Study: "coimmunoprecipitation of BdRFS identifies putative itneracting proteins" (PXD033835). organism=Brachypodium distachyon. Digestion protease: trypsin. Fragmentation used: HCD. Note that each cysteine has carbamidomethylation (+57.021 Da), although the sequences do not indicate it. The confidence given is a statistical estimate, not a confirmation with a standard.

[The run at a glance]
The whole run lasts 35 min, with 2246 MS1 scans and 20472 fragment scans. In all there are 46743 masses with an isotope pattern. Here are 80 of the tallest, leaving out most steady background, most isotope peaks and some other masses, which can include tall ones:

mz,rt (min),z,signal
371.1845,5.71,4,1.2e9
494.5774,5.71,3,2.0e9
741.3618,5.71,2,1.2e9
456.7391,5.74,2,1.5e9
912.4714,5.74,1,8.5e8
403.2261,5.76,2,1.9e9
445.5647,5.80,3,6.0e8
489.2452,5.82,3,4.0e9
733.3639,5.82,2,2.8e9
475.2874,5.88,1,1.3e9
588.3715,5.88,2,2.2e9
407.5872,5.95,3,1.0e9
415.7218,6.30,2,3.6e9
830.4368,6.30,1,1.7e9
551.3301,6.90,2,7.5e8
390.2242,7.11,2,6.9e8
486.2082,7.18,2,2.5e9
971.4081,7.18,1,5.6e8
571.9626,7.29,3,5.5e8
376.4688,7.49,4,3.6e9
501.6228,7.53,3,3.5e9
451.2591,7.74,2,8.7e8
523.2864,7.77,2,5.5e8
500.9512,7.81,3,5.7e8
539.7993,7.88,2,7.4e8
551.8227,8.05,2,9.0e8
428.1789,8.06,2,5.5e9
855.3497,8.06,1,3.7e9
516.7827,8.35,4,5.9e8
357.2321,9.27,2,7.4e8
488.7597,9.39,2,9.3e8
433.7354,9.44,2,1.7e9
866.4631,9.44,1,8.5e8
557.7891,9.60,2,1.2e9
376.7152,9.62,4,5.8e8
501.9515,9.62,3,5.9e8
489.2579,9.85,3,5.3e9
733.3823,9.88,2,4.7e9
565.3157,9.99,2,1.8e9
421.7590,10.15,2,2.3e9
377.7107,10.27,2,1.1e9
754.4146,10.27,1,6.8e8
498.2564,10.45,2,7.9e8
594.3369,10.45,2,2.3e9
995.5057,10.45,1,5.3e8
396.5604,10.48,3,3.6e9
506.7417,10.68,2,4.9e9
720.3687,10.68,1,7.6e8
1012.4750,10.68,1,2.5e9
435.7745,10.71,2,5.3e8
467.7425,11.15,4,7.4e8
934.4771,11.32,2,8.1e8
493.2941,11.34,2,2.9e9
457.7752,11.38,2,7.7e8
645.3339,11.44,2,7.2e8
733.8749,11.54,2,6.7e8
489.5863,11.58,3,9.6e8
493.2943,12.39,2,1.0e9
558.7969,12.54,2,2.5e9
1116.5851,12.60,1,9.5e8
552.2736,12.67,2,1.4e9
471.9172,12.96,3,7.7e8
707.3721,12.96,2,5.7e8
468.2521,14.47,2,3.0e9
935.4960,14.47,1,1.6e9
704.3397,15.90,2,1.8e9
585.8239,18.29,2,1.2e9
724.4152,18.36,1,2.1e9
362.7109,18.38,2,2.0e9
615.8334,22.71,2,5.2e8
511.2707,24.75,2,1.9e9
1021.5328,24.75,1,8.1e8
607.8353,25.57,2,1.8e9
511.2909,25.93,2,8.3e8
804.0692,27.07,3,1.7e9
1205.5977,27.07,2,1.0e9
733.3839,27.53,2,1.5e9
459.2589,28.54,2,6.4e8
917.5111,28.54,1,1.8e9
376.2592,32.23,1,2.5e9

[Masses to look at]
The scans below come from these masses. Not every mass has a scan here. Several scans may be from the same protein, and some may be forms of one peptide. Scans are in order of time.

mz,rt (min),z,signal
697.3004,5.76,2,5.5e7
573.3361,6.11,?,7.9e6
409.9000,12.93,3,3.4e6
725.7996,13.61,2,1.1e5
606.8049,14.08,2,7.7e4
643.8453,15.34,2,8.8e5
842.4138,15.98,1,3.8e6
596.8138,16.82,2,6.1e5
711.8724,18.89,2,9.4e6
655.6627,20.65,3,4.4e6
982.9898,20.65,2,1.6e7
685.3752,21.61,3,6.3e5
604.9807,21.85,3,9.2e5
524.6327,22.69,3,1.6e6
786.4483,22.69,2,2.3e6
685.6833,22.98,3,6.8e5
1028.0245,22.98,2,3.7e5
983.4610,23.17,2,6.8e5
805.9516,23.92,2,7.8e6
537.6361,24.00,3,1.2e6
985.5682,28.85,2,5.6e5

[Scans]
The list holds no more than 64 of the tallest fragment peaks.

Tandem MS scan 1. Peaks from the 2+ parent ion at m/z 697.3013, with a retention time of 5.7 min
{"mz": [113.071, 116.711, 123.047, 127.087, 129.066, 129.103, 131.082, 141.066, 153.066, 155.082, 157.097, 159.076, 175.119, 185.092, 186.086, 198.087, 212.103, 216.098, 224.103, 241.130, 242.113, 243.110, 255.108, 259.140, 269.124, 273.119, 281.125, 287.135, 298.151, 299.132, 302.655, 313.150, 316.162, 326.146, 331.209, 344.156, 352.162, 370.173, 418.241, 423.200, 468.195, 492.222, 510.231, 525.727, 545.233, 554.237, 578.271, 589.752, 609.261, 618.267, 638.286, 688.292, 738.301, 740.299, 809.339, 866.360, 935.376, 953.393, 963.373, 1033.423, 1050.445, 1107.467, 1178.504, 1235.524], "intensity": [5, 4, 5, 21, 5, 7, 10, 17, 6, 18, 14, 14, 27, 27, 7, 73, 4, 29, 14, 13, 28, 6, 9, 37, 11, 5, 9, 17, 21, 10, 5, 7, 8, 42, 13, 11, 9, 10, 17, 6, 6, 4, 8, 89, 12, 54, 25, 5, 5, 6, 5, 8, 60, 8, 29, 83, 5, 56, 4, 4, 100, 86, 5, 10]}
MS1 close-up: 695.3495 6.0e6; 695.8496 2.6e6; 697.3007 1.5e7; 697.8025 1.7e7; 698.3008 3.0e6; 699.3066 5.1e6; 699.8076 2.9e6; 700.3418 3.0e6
Peak identities:
* 127.087 = internal GP-CO
* 129.066 = internal GA
* 129.103 = internal GV-CO
* 131.082 = a(2)
* 141.066 = b(2)-H2O
* 155.082 = internal GP
* 157.097 = internal GV
* 159.076 = b(2)
* 175.119 = y(1)
* 185.092 = internal PS
* 186.086 = internal GAG
* 198.087 = b(3)-H2O
* 216.098 = b(3)
* 224.103 = internal GPS-H2O
* 242.113 = internal GPS
* 259.140 = a(4)
* 269.124 = b(4)-H2O
* 287.135 = b(4)
* 313.150 = internal AGPS
* 316.162 = a(5)
* 326.146 = b(5)-H2O
* 331.209 = y(3)
* 344.156 = b(5)
* 418.241 = y(4)
* 423.200 = b(6)-H2O
* 468.195 = y(9)-H2O²⁺
* 510.231 = b(7)-H2O
* 525.727 = y(10)²⁺
* 545.233 = y(11)-H2O²⁺
* 554.237 = y(11)²⁺
* 578.271 = y(5)
* 589.752 = y(12)²⁺
* 609.261 = y(13)-H2O²⁺
* 618.267 = y(13)²⁺
* 638.286 = b(9)-H2O
* 688.292 = precursor-H2O²⁺
* 738.301 = y(6)
* 809.339 = y(7)
* 866.360 = y(8)
* 935.376 = y(9)-H2O
* 953.393 = y(9)
* 1033.423 = y(10)-NH3
* 1050.445 = y(10)
* 1107.467 = y(11)
* 1178.504 = y(12)
* 1235.524 = y(13)
Possible sequences:
1. GTGAGPSGACCSGVR [confident]
Source protein: Non-specific lipid-transfer protein (LOC100828244, I1IV09)

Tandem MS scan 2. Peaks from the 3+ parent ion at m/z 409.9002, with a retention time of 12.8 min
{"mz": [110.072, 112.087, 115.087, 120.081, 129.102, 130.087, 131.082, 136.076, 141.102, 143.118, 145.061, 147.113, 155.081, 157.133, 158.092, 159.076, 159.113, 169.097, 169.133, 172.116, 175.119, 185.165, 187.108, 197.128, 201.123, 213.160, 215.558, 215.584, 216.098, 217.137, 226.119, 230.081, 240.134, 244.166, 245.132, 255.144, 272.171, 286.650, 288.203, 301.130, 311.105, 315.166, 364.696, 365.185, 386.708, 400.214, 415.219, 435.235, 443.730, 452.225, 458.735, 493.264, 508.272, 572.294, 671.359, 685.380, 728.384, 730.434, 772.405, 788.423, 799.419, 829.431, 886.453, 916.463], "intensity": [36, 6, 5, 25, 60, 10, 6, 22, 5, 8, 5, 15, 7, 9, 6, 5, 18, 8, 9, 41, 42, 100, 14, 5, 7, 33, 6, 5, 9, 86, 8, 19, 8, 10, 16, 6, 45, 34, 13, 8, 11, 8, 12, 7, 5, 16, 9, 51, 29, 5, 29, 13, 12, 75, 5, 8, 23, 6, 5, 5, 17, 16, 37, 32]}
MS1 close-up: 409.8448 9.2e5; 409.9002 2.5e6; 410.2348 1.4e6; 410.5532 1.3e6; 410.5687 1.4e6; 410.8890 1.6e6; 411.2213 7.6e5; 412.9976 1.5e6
Peak identities:
* 110.072 = immonium H
* 112.087 = immonium R-NH3
* 136.076 = immonium Y
* 145.061 = internal SG
* 158.092 = y(1)-NH3
* 159.113 = internal VS-CO
* 169.097 = internal VS-H2O
* 175.119 = y(1)
* 185.165 = a(2)
* 187.108 = internal VS
* 201.123 = internal SI
* 213.160 = b(2)
* 255.144 = y(2)-NH3
* 272.171 = y(2)
* 286.650 = y(4)²⁺
* 301.130 = internal HY
* 386.708 = y(6)²⁺
* 415.219 = y(7)²⁺
* 435.235 = y(3)
* 458.735 = y(8)²⁺
* 508.272 = y(9)²⁺
* 572.294 = y(4)
* 685.380 = y(5)
* 772.405 = y(6)
* 829.431 = y(7)
* 916.463 = y(8)
Possible sequences:
1. VLVSGSIHYPR [confident]
Source protein: Beta-galactosidase (LOC100830971, I1H7C1)

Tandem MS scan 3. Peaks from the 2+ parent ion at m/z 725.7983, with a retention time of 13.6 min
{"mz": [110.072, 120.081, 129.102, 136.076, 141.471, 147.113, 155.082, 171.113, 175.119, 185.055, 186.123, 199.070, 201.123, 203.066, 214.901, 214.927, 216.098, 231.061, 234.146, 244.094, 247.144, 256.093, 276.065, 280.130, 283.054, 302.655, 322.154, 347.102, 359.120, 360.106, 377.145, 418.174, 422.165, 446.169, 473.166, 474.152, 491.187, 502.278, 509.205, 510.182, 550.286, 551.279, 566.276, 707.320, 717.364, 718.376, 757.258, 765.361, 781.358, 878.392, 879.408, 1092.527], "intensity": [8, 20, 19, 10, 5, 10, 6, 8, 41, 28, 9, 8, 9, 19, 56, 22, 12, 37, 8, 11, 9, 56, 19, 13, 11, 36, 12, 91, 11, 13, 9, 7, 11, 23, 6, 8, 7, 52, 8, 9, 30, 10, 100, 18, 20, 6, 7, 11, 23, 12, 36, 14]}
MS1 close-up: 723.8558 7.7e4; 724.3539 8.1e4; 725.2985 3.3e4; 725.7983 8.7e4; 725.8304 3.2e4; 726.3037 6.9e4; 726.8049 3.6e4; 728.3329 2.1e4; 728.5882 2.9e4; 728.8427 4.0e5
Peak identities: no ion series assigned
Possible sequences: no peptide assigned

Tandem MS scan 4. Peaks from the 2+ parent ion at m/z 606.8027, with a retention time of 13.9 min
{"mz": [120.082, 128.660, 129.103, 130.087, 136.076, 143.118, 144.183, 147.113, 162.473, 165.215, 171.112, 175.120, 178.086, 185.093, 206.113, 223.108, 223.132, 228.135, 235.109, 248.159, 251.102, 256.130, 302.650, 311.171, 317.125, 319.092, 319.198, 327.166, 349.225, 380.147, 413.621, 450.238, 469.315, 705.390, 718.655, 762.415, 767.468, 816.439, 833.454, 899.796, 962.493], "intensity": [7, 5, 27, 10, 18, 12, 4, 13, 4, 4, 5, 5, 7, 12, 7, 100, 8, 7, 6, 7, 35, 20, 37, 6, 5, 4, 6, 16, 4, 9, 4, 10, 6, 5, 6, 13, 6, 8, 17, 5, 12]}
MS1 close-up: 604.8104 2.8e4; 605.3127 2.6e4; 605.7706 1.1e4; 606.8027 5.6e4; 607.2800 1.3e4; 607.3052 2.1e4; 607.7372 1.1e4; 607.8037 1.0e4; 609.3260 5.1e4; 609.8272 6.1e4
Peak identities: no ion series assigned
Possible sequences: unidentified

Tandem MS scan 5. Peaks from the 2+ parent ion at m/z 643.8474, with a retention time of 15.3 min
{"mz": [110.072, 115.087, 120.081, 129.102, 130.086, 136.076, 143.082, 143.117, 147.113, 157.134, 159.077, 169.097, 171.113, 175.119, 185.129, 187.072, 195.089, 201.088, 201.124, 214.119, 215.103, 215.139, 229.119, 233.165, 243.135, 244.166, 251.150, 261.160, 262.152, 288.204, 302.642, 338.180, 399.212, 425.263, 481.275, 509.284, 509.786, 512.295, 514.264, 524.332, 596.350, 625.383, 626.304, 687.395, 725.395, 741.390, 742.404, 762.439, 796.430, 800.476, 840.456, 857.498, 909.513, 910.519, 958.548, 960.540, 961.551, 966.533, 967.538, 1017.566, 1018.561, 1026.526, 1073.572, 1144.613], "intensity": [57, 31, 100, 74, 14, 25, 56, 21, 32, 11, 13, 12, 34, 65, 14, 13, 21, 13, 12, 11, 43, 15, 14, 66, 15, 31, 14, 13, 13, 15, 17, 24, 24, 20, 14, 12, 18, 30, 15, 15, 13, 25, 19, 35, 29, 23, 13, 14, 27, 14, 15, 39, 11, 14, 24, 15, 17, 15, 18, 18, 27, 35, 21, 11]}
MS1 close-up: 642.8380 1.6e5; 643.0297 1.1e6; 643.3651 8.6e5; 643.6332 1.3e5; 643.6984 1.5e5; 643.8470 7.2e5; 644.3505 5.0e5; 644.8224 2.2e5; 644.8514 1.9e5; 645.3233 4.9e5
Peak identities:
* 110.072 = immonium H
* 115.087 = a(2)
* 136.076 = immonium Y
* 143.082 = b(2)
* 175.119 = y(1)
* 214.119 = b(3)
* 288.204 = y(2)
* 425.263 = y(3)
* 524.332 = y(4)
* 687.395 = y(5)
* 800.476 = y(6)
* 857.498 = y(7)
* 958.548 = y(8)
* 1073.572 = y(9)
* 1144.613 = y(10)
Possible sequences:
1. AAADTGLYVHLR [confident]
Source protein: Beta-galactosidase (LOC100830971, I1H7C1)
Probably mixed in: LRSPAAEALGPTHLLHSR/3 at m/z 642.70, with y(2) 262.152, y(3) 399.212, y(4) 512.295, b(6) 596.350, y(5) 625.383, b(7) 725.395, y(6) 762.439, b(8) 796.430, b(9) 909.513, y(8) 960.540, b(10) 966.533, y(9) 1017.566

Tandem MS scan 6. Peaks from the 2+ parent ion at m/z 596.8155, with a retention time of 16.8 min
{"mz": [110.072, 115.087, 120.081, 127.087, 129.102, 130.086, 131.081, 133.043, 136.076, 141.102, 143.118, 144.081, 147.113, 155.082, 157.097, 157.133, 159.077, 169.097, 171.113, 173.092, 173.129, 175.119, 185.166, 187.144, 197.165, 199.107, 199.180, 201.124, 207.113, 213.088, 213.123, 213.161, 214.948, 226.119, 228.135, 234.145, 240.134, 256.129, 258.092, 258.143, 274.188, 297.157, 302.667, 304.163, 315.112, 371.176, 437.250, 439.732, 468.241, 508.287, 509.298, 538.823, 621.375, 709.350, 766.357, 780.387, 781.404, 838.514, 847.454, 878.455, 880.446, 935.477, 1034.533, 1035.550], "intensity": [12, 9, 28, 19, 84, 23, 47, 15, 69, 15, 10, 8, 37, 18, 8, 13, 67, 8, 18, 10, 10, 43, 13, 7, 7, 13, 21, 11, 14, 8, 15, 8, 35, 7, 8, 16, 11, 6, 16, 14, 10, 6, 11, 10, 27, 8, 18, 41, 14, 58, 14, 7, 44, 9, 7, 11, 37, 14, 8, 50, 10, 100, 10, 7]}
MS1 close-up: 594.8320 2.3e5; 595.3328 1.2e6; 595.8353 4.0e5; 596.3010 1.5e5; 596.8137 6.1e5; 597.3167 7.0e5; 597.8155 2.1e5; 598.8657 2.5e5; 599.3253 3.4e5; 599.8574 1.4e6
Peak identities:
* 127.087 = internal GP-CO
* 129.102 = internal VG-CO
* 131.081 = a(2)
* 133.043 = immonium C(cam)
* 136.076 = immonium Y
* 143.118 = internal AV-CO
* 155.082 = internal GP
* 157.097 = internal VG
* 159.077 = b(2)
* 171.113 = internal AV
* 175.119 = y(1)
* 228.135 = internal AVG
* 240.134 = b(3)-H2O
* 258.092 = internal PC
* 258.143 = b(3)
* 274.188 = y(2)
* 297.157 = b(4)-H2O
* 315.112 = internal GPC
* 371.176 = internal PCI
* 437.250 = y(3)
* 439.732 = y(7)²⁺
* 468.241 = y(8)²⁺
* 508.287 = y(4)
* 621.375 = y(5)
* 781.404 = y(6)
* 878.455 = y(7)
* 935.477 = y(8)
Possible sequences:
1. SAVGPCIAYVR [confident]
Source protein: Non-specific lipid-transfer protein (LOC100828244, I1IV09)

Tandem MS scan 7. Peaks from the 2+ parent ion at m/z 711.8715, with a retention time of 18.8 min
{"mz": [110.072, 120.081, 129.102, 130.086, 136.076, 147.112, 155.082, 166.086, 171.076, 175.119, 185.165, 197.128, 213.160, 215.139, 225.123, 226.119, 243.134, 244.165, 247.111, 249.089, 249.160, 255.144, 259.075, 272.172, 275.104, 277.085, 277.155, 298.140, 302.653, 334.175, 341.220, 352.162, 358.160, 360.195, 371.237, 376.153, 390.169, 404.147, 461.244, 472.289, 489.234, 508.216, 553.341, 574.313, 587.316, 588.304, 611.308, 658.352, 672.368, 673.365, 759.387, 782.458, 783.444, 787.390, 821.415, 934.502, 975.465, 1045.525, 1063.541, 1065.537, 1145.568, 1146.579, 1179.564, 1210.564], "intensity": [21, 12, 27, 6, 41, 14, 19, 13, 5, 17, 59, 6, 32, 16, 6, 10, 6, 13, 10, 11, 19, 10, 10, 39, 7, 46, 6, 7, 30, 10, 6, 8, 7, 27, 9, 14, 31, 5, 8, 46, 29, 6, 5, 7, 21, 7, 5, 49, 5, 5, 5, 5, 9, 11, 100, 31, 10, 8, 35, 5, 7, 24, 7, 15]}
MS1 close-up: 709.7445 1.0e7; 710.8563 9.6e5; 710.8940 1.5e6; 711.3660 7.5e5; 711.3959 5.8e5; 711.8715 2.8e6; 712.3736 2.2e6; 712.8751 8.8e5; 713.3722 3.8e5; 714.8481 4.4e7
Peak identities:
* 136.076 = immonium Y
* 175.119 = y(1)
* 185.165 = a(2)
* 197.128 = internal VP
* 213.160 = b(2)
* 215.139 = internal EL-CO
* 225.123 = internal EL-H2O
* 243.134 = internal EL
* 247.111 = internal VM[Oxidation]
* 249.089 = internal M[Oxidation]E-CO
* 249.160 = internal LY-CO
* 255.144 = y(2)-NH3
* 259.075 = internal M[Oxidation]E-H2O
* 272.172 = y(2)
* 277.085 = internal M[Oxidation]E
* 277.155 = internal LY
* 360.195 = b(3)
* 371.237 = y(3)
* 376.153 = internal VM[Oxidation]E
* 390.169 = internal M[Oxidation]EL
* 461.244 = a(4)
* 472.289 = y(4)
* 489.234 = b(4)
* 587.316 = y(5)
* 658.352 = y(6)
* 821.415 = y(7)
* 934.502 = y(8)
* 1045.525 = y(9)-H2O
* 1063.541 = y(9)
* 1146.579 = y(10)-CH4SO
Possible sequences:
1. IVM[Oxidation]ELYADTVPR [confident]
Source protein: Peptidyl-prolyl cis-trans isomerase (LOC100844579, I1HWJ6)

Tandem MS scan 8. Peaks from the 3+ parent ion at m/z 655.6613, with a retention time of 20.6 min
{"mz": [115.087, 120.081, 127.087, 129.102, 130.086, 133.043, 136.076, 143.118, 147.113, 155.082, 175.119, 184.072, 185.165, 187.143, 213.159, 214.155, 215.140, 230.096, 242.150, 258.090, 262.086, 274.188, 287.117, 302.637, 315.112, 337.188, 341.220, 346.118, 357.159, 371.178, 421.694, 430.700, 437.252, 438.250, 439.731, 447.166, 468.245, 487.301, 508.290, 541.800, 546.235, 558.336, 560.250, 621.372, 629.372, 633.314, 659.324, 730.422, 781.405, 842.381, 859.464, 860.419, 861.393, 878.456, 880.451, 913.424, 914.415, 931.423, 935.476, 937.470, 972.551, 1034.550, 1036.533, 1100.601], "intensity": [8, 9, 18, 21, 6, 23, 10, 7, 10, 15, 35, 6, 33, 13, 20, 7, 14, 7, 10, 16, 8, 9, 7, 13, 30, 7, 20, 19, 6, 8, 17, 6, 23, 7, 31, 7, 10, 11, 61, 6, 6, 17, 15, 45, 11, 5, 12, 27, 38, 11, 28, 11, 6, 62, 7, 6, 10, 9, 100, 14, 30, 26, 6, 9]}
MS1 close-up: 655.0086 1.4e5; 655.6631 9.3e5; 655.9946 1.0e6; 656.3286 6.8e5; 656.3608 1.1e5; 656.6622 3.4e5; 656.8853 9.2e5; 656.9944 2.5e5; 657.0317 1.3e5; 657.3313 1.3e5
Against scan 6, the neutral mass is about 772.35 Da heavier. Shared peaks include that scan's y(3), y(4), y(5), y(6), y(7), y(7)²⁺, y(8) and y(8)²⁺. Shifted by that mass: scan 6's b(2) to 931.423 (b(9) here).
Peak identities:
* 127.087 = internal GP-CO
* 133.043 = immonium C(cam)
* 136.076 = immonium Y
* 155.082 = internal GP
* 175.119 = y(1)
* 187.143 = a(2)
* 215.140 = b(2)
* 230.096 = internal PC-CO
* 258.090 = internal PC
* 262.086 = internal TC
* 274.188 = y(2)
* 315.112 = internal GPC
* 346.118 = internal CGQ
* 357.159 = b(3)-H2O
* 371.178 = internal PCI
* 437.252 = y(3)
* 439.731 = y(7)²⁺
* 447.166 = internal TCGQ
* 468.245 = y(8)²⁺
* 508.290 = y(4)
* 560.250 = b(5)
* 621.372 = y(5)
* 659.324 = b(6)
* 781.405 = y(6)
* 842.381 = b(8)-H2O
* 878.456 = y(7)
* 913.424 = b(9)-H2O
* 914.415 = b(9)-NH3
* 931.423 = b(9)
* 935.476 = y(8)
* 1034.550 = y(9)
Possible sequences:
1. LTCGQVNSAVGPCIAYVR [confident]
Source protein: Non-specific lipid-transfer protein (LOC100828244, I1IV09)

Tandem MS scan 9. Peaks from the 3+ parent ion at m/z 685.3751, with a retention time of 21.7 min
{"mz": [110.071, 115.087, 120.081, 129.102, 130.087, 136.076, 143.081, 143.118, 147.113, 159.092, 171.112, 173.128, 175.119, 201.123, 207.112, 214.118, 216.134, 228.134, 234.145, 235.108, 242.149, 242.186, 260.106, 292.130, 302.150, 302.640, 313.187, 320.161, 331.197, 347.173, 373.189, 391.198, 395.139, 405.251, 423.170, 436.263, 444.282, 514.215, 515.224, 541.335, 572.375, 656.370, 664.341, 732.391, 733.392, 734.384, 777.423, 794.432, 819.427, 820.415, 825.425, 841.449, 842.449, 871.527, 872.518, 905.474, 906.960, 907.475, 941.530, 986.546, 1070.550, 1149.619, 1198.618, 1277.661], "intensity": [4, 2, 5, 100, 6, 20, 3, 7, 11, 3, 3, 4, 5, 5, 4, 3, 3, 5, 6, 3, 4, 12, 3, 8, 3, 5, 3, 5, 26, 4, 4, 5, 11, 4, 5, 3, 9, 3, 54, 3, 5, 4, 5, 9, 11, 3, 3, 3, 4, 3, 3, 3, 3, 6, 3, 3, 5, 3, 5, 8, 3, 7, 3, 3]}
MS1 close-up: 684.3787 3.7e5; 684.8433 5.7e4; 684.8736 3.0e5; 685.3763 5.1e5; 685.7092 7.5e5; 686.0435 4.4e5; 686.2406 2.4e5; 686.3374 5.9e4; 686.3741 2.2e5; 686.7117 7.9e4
Peak identities:
* 129.102 = y(1)-H2O
* 130.087 = y(1)-NH3
* 136.076 = immonium Y
* 147.113 = y(1)
* 216.134 = y(2)-H2O
* 234.145 = y(2)
* 242.186 = b(2)
* 260.106 = internal AGM
* 292.130 = internal YAG
* 302.150 = internal GML
* 313.187 = y(3)-H2O
* 331.197 = y(3)
* 373.189 = internal MLQ
* 405.251 = b(3)
* 423.170 = internal YAGM
* 436.263 = y(8)²⁺
* 444.282 = y(4)
* 572.375 = y(5)
* 664.341 = b(6)
* 777.423 = b(7)
* 825.425 = y(15)²⁺
* 871.527 = y(8)
* 905.474 = b(8)
* 906.960 = y(16)²⁺
* 986.546 = y(9)
* 1149.619 = y(10)
* 1277.661 = y(11)
Possible sequences:
1. IKYAGMLQYDGELKLPSK [confident]
Source protein: phosphoglycerate mutase (2,3-diphosphoglycerate-independent) (LOC100835392, I1HST7)

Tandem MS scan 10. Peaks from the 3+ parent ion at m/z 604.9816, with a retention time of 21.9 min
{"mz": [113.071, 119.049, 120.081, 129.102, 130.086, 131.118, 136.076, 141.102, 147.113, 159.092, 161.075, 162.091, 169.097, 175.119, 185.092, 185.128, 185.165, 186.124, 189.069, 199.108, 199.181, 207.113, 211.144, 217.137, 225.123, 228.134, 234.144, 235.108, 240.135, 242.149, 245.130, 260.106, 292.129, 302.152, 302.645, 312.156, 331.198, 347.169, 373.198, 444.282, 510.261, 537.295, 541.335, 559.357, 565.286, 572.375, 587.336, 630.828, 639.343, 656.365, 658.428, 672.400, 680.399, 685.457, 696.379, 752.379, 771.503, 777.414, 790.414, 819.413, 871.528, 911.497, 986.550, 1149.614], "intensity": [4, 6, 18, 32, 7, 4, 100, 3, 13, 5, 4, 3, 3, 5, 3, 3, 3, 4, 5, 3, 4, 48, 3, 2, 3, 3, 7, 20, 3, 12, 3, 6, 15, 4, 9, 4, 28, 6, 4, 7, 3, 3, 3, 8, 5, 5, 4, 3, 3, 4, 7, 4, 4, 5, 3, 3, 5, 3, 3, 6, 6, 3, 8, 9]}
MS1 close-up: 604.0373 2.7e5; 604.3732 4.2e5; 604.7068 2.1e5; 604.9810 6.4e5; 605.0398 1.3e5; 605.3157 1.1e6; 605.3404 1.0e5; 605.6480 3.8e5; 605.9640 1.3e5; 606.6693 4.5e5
Relative to scan 9, this peptide measures about 241.18 Da lighter. Recurring here: scan 9's y(1), y(2), y(3), y(4), y(5), y(8), y(9) and y(10).
Peak identities:
* 129.102 = y(1)-H2O
* 130.086 = y(1)-NH3
* 136.076 = immonium Y
* 147.113 = y(1)
* 161.075 = internal GM-CO
* 185.092 = internal PS
* 189.069 = internal GM
* 207.113 = a(2)
* 211.144 = internal LP
* 217.137 = internal ML-CO
* 234.144 = y(2)
* 235.108 = b(2)
* 242.149 = internal LQ
* 245.130 = internal ML
* 260.106 = internal AGM
* 292.129 = b(3)
* 302.152 = internal GML
* 331.198 = y(3)
* 444.282 = y(4)
* 572.375 = y(5)
* 630.828 = y(11)-NH3²⁺
* 639.343 = y(11)²⁺
* 685.457 = y(6)
* 871.528 = y(8)
* 986.550 = y(9)
* 1149.614 = y(10)
Possible sequences:
1. YAGMLQYDGELKLPSK [confident]
Source protein: phosphoglycerate mutase (2,3-diphosphoglycerate-independent) (LOC100835392, I1HST7)

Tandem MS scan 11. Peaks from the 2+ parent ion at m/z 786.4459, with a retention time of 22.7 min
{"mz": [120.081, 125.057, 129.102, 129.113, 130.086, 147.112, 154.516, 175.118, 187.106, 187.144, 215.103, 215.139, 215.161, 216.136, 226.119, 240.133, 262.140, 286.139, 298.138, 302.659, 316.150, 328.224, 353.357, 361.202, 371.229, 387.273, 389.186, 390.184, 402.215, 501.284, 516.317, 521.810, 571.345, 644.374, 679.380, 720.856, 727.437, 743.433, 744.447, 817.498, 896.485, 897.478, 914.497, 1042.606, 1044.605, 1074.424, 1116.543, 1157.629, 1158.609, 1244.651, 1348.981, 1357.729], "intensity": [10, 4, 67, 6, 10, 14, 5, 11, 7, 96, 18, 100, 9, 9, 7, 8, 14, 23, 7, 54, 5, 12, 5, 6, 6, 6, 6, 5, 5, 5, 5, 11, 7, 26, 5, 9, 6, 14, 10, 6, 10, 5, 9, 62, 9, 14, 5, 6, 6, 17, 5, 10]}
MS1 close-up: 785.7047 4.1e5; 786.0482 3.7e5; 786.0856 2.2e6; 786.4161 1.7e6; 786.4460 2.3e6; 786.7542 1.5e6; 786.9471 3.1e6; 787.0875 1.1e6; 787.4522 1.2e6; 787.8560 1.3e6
Peak identities:
* 120.081 = immonium F
* 129.102 = y(1)-H2O
* 129.113 = immonium R
* 130.086 = y(1)-NH3
* 147.112 = y(1)
* 187.144 = a(2)
* 215.139 = b(2)
* 262.140 = y(2)
* 298.138 = internal LSD-H2O
* 316.150 = internal LSD
* 328.224 = b(3)
* 361.202 = y(3)
* 501.284 = b(9)²⁺
* 521.810 = y(9)²⁺
* 571.345 = y(5)
* 679.380 = y(12)²⁺
* 727.437 = y(6)
* 1042.606 = y(9)
* 1157.629 = y(10)
* 1244.651 = y(11)
* 1357.729 = y(12)
Possible sequences:
1. TLLSDPAFRPLVDK [confident]
Source protein: L-ascorbate peroxidase (LOC100838967, I1GQU0)
Probably mixed in: VDAIKDTLENEEQKVGAEIVR/3 at m/z 786.09, with y(1) 175.118, b(2) 215.103, b(3) 286.139, y(3) 387.273, y(4) 516.317, y(6) 644.374

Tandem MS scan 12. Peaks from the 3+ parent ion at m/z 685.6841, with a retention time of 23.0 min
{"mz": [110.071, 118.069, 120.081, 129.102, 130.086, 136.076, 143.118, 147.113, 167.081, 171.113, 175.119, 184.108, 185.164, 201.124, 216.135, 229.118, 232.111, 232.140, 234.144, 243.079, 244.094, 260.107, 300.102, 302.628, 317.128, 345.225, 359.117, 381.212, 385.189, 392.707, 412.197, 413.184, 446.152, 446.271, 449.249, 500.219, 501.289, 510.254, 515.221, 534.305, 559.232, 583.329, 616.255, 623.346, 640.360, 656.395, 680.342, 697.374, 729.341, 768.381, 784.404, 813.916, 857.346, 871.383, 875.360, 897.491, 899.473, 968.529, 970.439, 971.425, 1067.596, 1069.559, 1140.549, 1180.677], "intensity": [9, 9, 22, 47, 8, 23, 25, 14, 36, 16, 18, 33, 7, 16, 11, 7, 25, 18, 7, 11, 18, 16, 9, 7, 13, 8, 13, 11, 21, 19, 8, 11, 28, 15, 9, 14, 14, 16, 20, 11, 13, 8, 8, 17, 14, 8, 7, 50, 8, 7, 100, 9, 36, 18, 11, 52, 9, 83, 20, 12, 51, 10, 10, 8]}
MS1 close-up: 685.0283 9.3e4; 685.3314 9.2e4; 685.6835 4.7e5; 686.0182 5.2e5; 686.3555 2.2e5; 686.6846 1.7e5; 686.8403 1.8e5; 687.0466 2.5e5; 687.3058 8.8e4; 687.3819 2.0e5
Peak identities:
* 110.071 = immonium H
* 143.118 = internal GL-CO
* 171.113 = internal GL
* 175.119 = y(1)
* 201.124 = internal LS
* 229.118 = internal DI
* 232.111 = a(2)
* 232.140 = y(2)
* 243.079 = b(2)-NH3
* 244.094 = internal DQ
* 260.107 = b(2)
* 300.102 = b(3)-NH3
* 317.128 = b(3)
* 345.225 = y(3)
* 359.117 = internal DQD
* 392.707 = y(8)²⁺
* 412.197 = b(4)-H2O
* 413.184 = b(4)-NH3
* 446.152 = internal SDQD
* 446.271 = y(4)
* 449.249 = y(9)²⁺
* 500.219 = b(5)-NH3
* 534.305 = y(11)²⁺
* 583.329 = y(5)
* 640.360 = y(6)
* 680.342 = y(7)-NH3
* 697.374 = y(7)
* 784.404 = y(8)
* 857.346 = b(8)-H2O
* 875.360 = b(8)
* 897.491 = y(9)
* 968.529 = y(10)
* 970.439 = b(9)-H2O
* 1067.596 = y(11)
* 1180.677 = y(12)
Possible sequences:
1. QMGLSDQDIVALSGGHTLGR [confident]
Source protein: L-ascorbate peroxidase (LOC100838967, I1GQU0)

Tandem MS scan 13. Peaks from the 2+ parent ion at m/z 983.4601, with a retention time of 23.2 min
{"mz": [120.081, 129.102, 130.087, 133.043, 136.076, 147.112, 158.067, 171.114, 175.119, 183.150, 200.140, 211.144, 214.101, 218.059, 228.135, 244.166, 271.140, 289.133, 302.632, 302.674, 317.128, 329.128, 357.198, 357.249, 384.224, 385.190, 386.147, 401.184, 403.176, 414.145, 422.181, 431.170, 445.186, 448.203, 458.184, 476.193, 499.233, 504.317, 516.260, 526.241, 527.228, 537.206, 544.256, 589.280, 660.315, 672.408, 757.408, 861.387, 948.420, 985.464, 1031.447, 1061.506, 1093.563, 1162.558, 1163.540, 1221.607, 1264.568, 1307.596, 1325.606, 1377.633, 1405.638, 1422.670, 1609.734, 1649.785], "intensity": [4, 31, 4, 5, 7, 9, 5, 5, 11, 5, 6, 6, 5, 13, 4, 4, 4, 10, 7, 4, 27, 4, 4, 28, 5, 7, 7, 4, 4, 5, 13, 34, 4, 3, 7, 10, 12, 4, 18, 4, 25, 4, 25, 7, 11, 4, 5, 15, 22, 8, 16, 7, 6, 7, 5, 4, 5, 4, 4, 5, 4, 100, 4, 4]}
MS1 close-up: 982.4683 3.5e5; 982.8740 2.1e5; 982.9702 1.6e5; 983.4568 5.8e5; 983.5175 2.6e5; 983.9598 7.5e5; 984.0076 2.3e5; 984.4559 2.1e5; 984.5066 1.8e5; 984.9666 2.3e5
Peak identities:
* 133.043 = a(1)
* 136.076 = immonium Y
* 175.119 = y(1)
* 183.150 = internal IP-CO
* 200.140 = internal NI-CO
* 211.144 = internal IP
* 218.059 = b(2)
* 228.135 = internal NI
* 271.140 = internal GVN
* 289.133 = a(3)
* 317.128 = b(3)
* 384.224 = internal GVNI
* 403.176 = a(4)
* 414.145 = b(4)-NH3
* 422.181 = y(3)
* 431.170 = b(4)
* 516.260 = a(5)
* 526.241 = b(5)-H2O
* 527.228 = b(5)-NH3
* 537.206 = y(4)
* 544.256 = b(5)
* 861.387 = y(7)
* 948.420 = y(8)
* 1061.506 = y(9)
* 1162.558 = y(10)
* 1307.596 = y(11)-H2O
* 1325.606 = y(11)
* 1405.638 = y(12)-NH3
* 1422.670 = y(12)
* 1649.785 = y(14)
Possible sequences:
1. CGVNIPYTISPNIDCSR [confident]
Source protein: Non-specific lipid-transfer protein (LOC100828244, I1IV09)
Probably mixed in: MKGPSMLQGSYNPAFPLK/2 at m/z 983.50, with y(1) 147.112, y(3) 357.249, y(4) 504.317, y(6) 672.408, y(10) 1093.563

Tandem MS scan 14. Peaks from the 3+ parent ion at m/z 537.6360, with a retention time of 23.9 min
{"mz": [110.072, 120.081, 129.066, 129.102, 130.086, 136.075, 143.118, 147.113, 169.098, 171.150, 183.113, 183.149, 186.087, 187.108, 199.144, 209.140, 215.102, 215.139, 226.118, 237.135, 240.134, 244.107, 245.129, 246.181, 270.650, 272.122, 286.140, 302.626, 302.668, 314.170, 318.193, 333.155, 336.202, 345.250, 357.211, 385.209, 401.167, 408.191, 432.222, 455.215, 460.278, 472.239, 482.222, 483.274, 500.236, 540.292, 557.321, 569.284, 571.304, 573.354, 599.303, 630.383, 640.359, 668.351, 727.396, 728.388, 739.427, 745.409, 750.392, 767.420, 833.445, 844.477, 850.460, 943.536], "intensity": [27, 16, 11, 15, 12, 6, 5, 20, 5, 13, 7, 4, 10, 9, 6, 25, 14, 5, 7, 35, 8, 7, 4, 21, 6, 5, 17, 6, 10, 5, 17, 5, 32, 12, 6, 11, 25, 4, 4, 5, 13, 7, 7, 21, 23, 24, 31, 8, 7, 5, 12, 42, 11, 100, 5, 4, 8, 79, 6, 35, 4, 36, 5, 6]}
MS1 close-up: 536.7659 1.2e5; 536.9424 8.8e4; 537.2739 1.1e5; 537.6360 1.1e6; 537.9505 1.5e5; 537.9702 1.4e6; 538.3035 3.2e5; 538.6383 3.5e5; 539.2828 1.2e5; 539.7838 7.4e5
Peak identities:
* 110.072 = immonium H
* 120.081 = immonium F
* 129.102 = y(1)-H2O
* 130.086 = y(1)-NH3
* 147.113 = y(1)
* 171.150 = internal VV-CO
* 186.087 = internal GQ
* 187.108 = internal VD-CO
* 199.144 = internal VV
* 209.140 = a(2)
* 215.102 = internal VD
* 237.135 = b(2)
* 246.181 = y(2)
* 270.650 = b(5)²⁺
* 272.122 = internal VDG
* 286.140 = internal DGL
* 314.170 = internal VVD
* 318.193 = b(3)-H2O
* 333.155 = internal FGQ
* 336.202 = b(3)
* 345.250 = y(3)
* 385.209 = internal VDGL
* 401.167 = internal DGLD
* 432.222 = internal VFGQ
* 460.278 = y(4)
* 483.274 = b(4)
* 540.292 = b(5)
* 630.383 = y(6)
* 640.359 = a(6)
* 668.351 = b(6)
* 727.396 = y(7)-H2O
* 728.388 = y(7)-NH3
* 739.427 = a(7)
* 745.409 = y(7)
* 750.392 = b(7)-NH3
* 767.420 = b(7)
* 844.477 = y(8)
Possible sequences:
1. HVVFGQVVDGLDVVK [confident]
Source protein: Peptidyl-prolyl cis-trans isomerase (LOC100844579, I1HWJ6)

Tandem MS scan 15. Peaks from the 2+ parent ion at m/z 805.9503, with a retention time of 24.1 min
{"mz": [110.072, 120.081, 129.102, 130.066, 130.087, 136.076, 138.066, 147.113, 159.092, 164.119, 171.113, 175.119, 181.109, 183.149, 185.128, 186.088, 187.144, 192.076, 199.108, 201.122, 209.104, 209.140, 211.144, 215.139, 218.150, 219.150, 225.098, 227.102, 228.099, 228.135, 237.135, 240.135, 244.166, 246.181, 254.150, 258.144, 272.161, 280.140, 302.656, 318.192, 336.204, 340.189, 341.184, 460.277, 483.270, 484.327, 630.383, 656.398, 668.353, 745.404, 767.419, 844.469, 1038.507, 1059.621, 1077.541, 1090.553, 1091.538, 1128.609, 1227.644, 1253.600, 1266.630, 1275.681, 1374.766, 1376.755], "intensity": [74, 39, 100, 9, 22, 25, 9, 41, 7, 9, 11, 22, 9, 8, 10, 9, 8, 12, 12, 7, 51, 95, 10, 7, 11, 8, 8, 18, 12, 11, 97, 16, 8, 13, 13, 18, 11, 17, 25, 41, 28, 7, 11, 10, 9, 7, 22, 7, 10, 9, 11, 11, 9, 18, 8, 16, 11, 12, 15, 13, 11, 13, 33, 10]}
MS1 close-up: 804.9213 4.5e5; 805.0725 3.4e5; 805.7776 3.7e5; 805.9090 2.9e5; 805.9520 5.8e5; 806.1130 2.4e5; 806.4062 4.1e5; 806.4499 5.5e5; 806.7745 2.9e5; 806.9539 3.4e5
The same neutral mass as scan 14, in a different charge state and at about the same time. Shared peaks include scan 14's b(6), b(7), y(1), y(2), y(4), y(6), y(7) and y(8).
Peak identities:
* 110.072 = immonium H
* 120.081 = immonium F
* 129.102 = y(1)-H2O
* 130.087 = y(1)-NH3
* 147.113 = y(1)
* 171.113 = internal GL
* 186.088 = internal GQ
* 209.140 = a(2)
* 228.135 = internal QV
* 237.135 = b(2)
* 246.181 = y(2)
* 318.192 = b(3)-H2O
* 336.204 = b(3)
* 460.277 = y(4)
* 483.270 = b(4)
* 630.383 = y(6)
* 668.353 = b(6)
* 745.404 = y(7)
* 767.419 = b(7)
* 844.469 = y(8)
* 1128.609 = y(11)
* 1266.630 = b(12)
* 1275.681 = y(12)
* 1374.766 = y(13)
Possible sequences:
1. HVVFGQVVDGLDVVK [confident]
Source protein: Peptidyl-prolyl cis-trans isomerase (LOC100844579, I1HWJ6)

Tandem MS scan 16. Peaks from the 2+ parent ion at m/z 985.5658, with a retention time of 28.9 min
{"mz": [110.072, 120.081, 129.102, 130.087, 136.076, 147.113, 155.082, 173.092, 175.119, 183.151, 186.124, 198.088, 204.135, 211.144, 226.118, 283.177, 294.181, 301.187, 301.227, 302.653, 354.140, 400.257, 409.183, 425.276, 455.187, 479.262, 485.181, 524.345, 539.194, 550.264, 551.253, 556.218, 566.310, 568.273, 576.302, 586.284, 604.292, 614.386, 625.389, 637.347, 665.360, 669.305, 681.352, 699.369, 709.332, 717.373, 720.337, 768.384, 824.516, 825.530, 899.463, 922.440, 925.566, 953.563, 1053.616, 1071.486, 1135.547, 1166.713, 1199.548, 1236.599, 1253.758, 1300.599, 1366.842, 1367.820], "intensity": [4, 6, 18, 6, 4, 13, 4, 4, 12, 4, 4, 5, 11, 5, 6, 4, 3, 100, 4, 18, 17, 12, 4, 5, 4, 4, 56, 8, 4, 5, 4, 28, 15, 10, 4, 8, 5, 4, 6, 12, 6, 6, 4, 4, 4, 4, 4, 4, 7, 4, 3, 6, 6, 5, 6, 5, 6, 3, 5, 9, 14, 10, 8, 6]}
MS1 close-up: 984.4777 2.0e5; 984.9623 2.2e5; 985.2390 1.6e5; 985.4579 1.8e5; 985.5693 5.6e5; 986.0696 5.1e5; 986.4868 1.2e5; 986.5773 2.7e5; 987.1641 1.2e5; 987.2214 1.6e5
Peak identities:
* 129.102 = y(1)-H2O
* 130.087 = y(1)-NH3
* 147.113 = y(1)
* 186.124 = y(2)-H2O
* 198.088 = b(3)-H2O
* 204.135 = y(2)
* 283.177 = y(3)-H2O
* 301.187 = y(3)
* 400.257 = y(4)
* 425.276 = internal PITL
* 524.345 = internal PITLV
* 576.302 = a(7)
* 586.284 = b(7)-H2O
* 604.292 = b(7)
* 614.386 = y(6)
* 699.369 = b(8)-H2O
* 717.373 = b(8)
* 824.516 = y(8)
* 925.566 = y(9)
* 1053.616 = y(10)
* 1166.713 = y(11)
* 1253.758 = y(12)
* 1366.842 = y(13)
Possible sequences:
1. GSATSSLISLQTPITLVPGK [confident]
Source protein: Beta-galactosidase (LOC100830971, I1H7C1)

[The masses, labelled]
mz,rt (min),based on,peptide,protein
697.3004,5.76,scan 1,GTGAGPSGACCSGVR,Non-specific lipid-transfer protein (I1IV09)
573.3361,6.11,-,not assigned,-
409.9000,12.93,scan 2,VLVSGSIHYPR,Beta-galactosidase (I1H7C1)
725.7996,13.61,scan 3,not assigned,-
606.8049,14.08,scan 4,not assigned,-
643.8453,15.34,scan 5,AAADTGLYVHLR,Beta-galactosidase (I1H7C1)
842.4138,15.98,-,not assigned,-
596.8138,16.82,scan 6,SAVGPCIAYVR,Non-specific lipid-transfer protein (I1IV09)
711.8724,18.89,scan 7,IVM[Oxidation]ELYADTVPR,Peptidyl-prolyl cis-trans isomerase (I1HWJ6)
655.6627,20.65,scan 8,LTCGQVNSAVGPCIAYVR,Non-specific lipid-transfer protein (I1IV09)
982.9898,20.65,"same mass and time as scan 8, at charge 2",LTCGQVNSAVGPCIAYVR,Non-specific lipid-transfer protein (I1IV09)
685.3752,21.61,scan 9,IKYAGMLQYDGELKLPSK,"phosphoglycerate mutase (2,3-diphosphoglycerate-independent) (I1HST7)"
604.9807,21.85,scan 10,YAGMLQYDGELKLPSK,"phosphoglycerate mutase (2,3-diphosphoglycerate-independent) (I1HST7)"
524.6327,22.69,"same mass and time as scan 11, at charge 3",TLLSDPAFRPLVDK,L-ascorbate peroxidase (I1GQU0)
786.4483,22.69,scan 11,TLLSDPAFRPLVDK,L-ascorbate peroxidase (I1GQU0)
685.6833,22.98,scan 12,QMGLSDQDIVALSGGHTLGR,L-ascorbate peroxidase (I1GQU0)
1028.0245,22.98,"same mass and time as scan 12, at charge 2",QMGLSDQDIVALSGGHTLGR,L-ascorbate peroxidase (I1GQU0)
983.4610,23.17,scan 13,CGVNIPYTISPNIDCSR,Non-specific lipid-transfer protein (I1IV09)
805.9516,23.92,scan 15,HVVFGQVVDGLDVVK,Peptidyl-prolyl cis-trans isomerase (I1HWJ6)
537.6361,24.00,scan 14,HVVFGQVVDGLDVVK,Peptidyl-prolyl cis-trans isomerase (I1HWJ6)
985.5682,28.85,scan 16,GSATSSLISLQTPITLVPGK,Beta-galactosidase (I1H7C1)

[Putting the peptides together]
- Scans 1, 6, 8 and 13: 4 peptides of Non-specific lipid-transfer protein (LOC100828244, I1IV09). These scans cover residues 26-58 and 99-115 of its 116 residues.
- Scans 2, 5 and 16: 3 peptides of Beta-galactosidase (LOC100830971, I1H7C1). These scans cover residues 44-54, 105-116 and 530-549 of its 852 residues.
- Scans 7, 14 and 15: 2 peptides of Peptidyl-prolyl cis-trans isomerase (LOC100844579, I1HWJ6). These scans cover residues 20-31 and 133-147 of its 172 residues.
- Scans 9 and 10: 2 peptides of phosphoglycerate mutase (2,3-diphosphoglycerate-independent) (LOC100835392, I1HST7). These scans cover residues 313-330 of its 559 residues.
- Scans 11 and 12: 2 peptides of L-ascorbate peroxidase (LOC100838967, I1GQU0). These scans cover residues 149-168 and 211-224 of its 256 residues.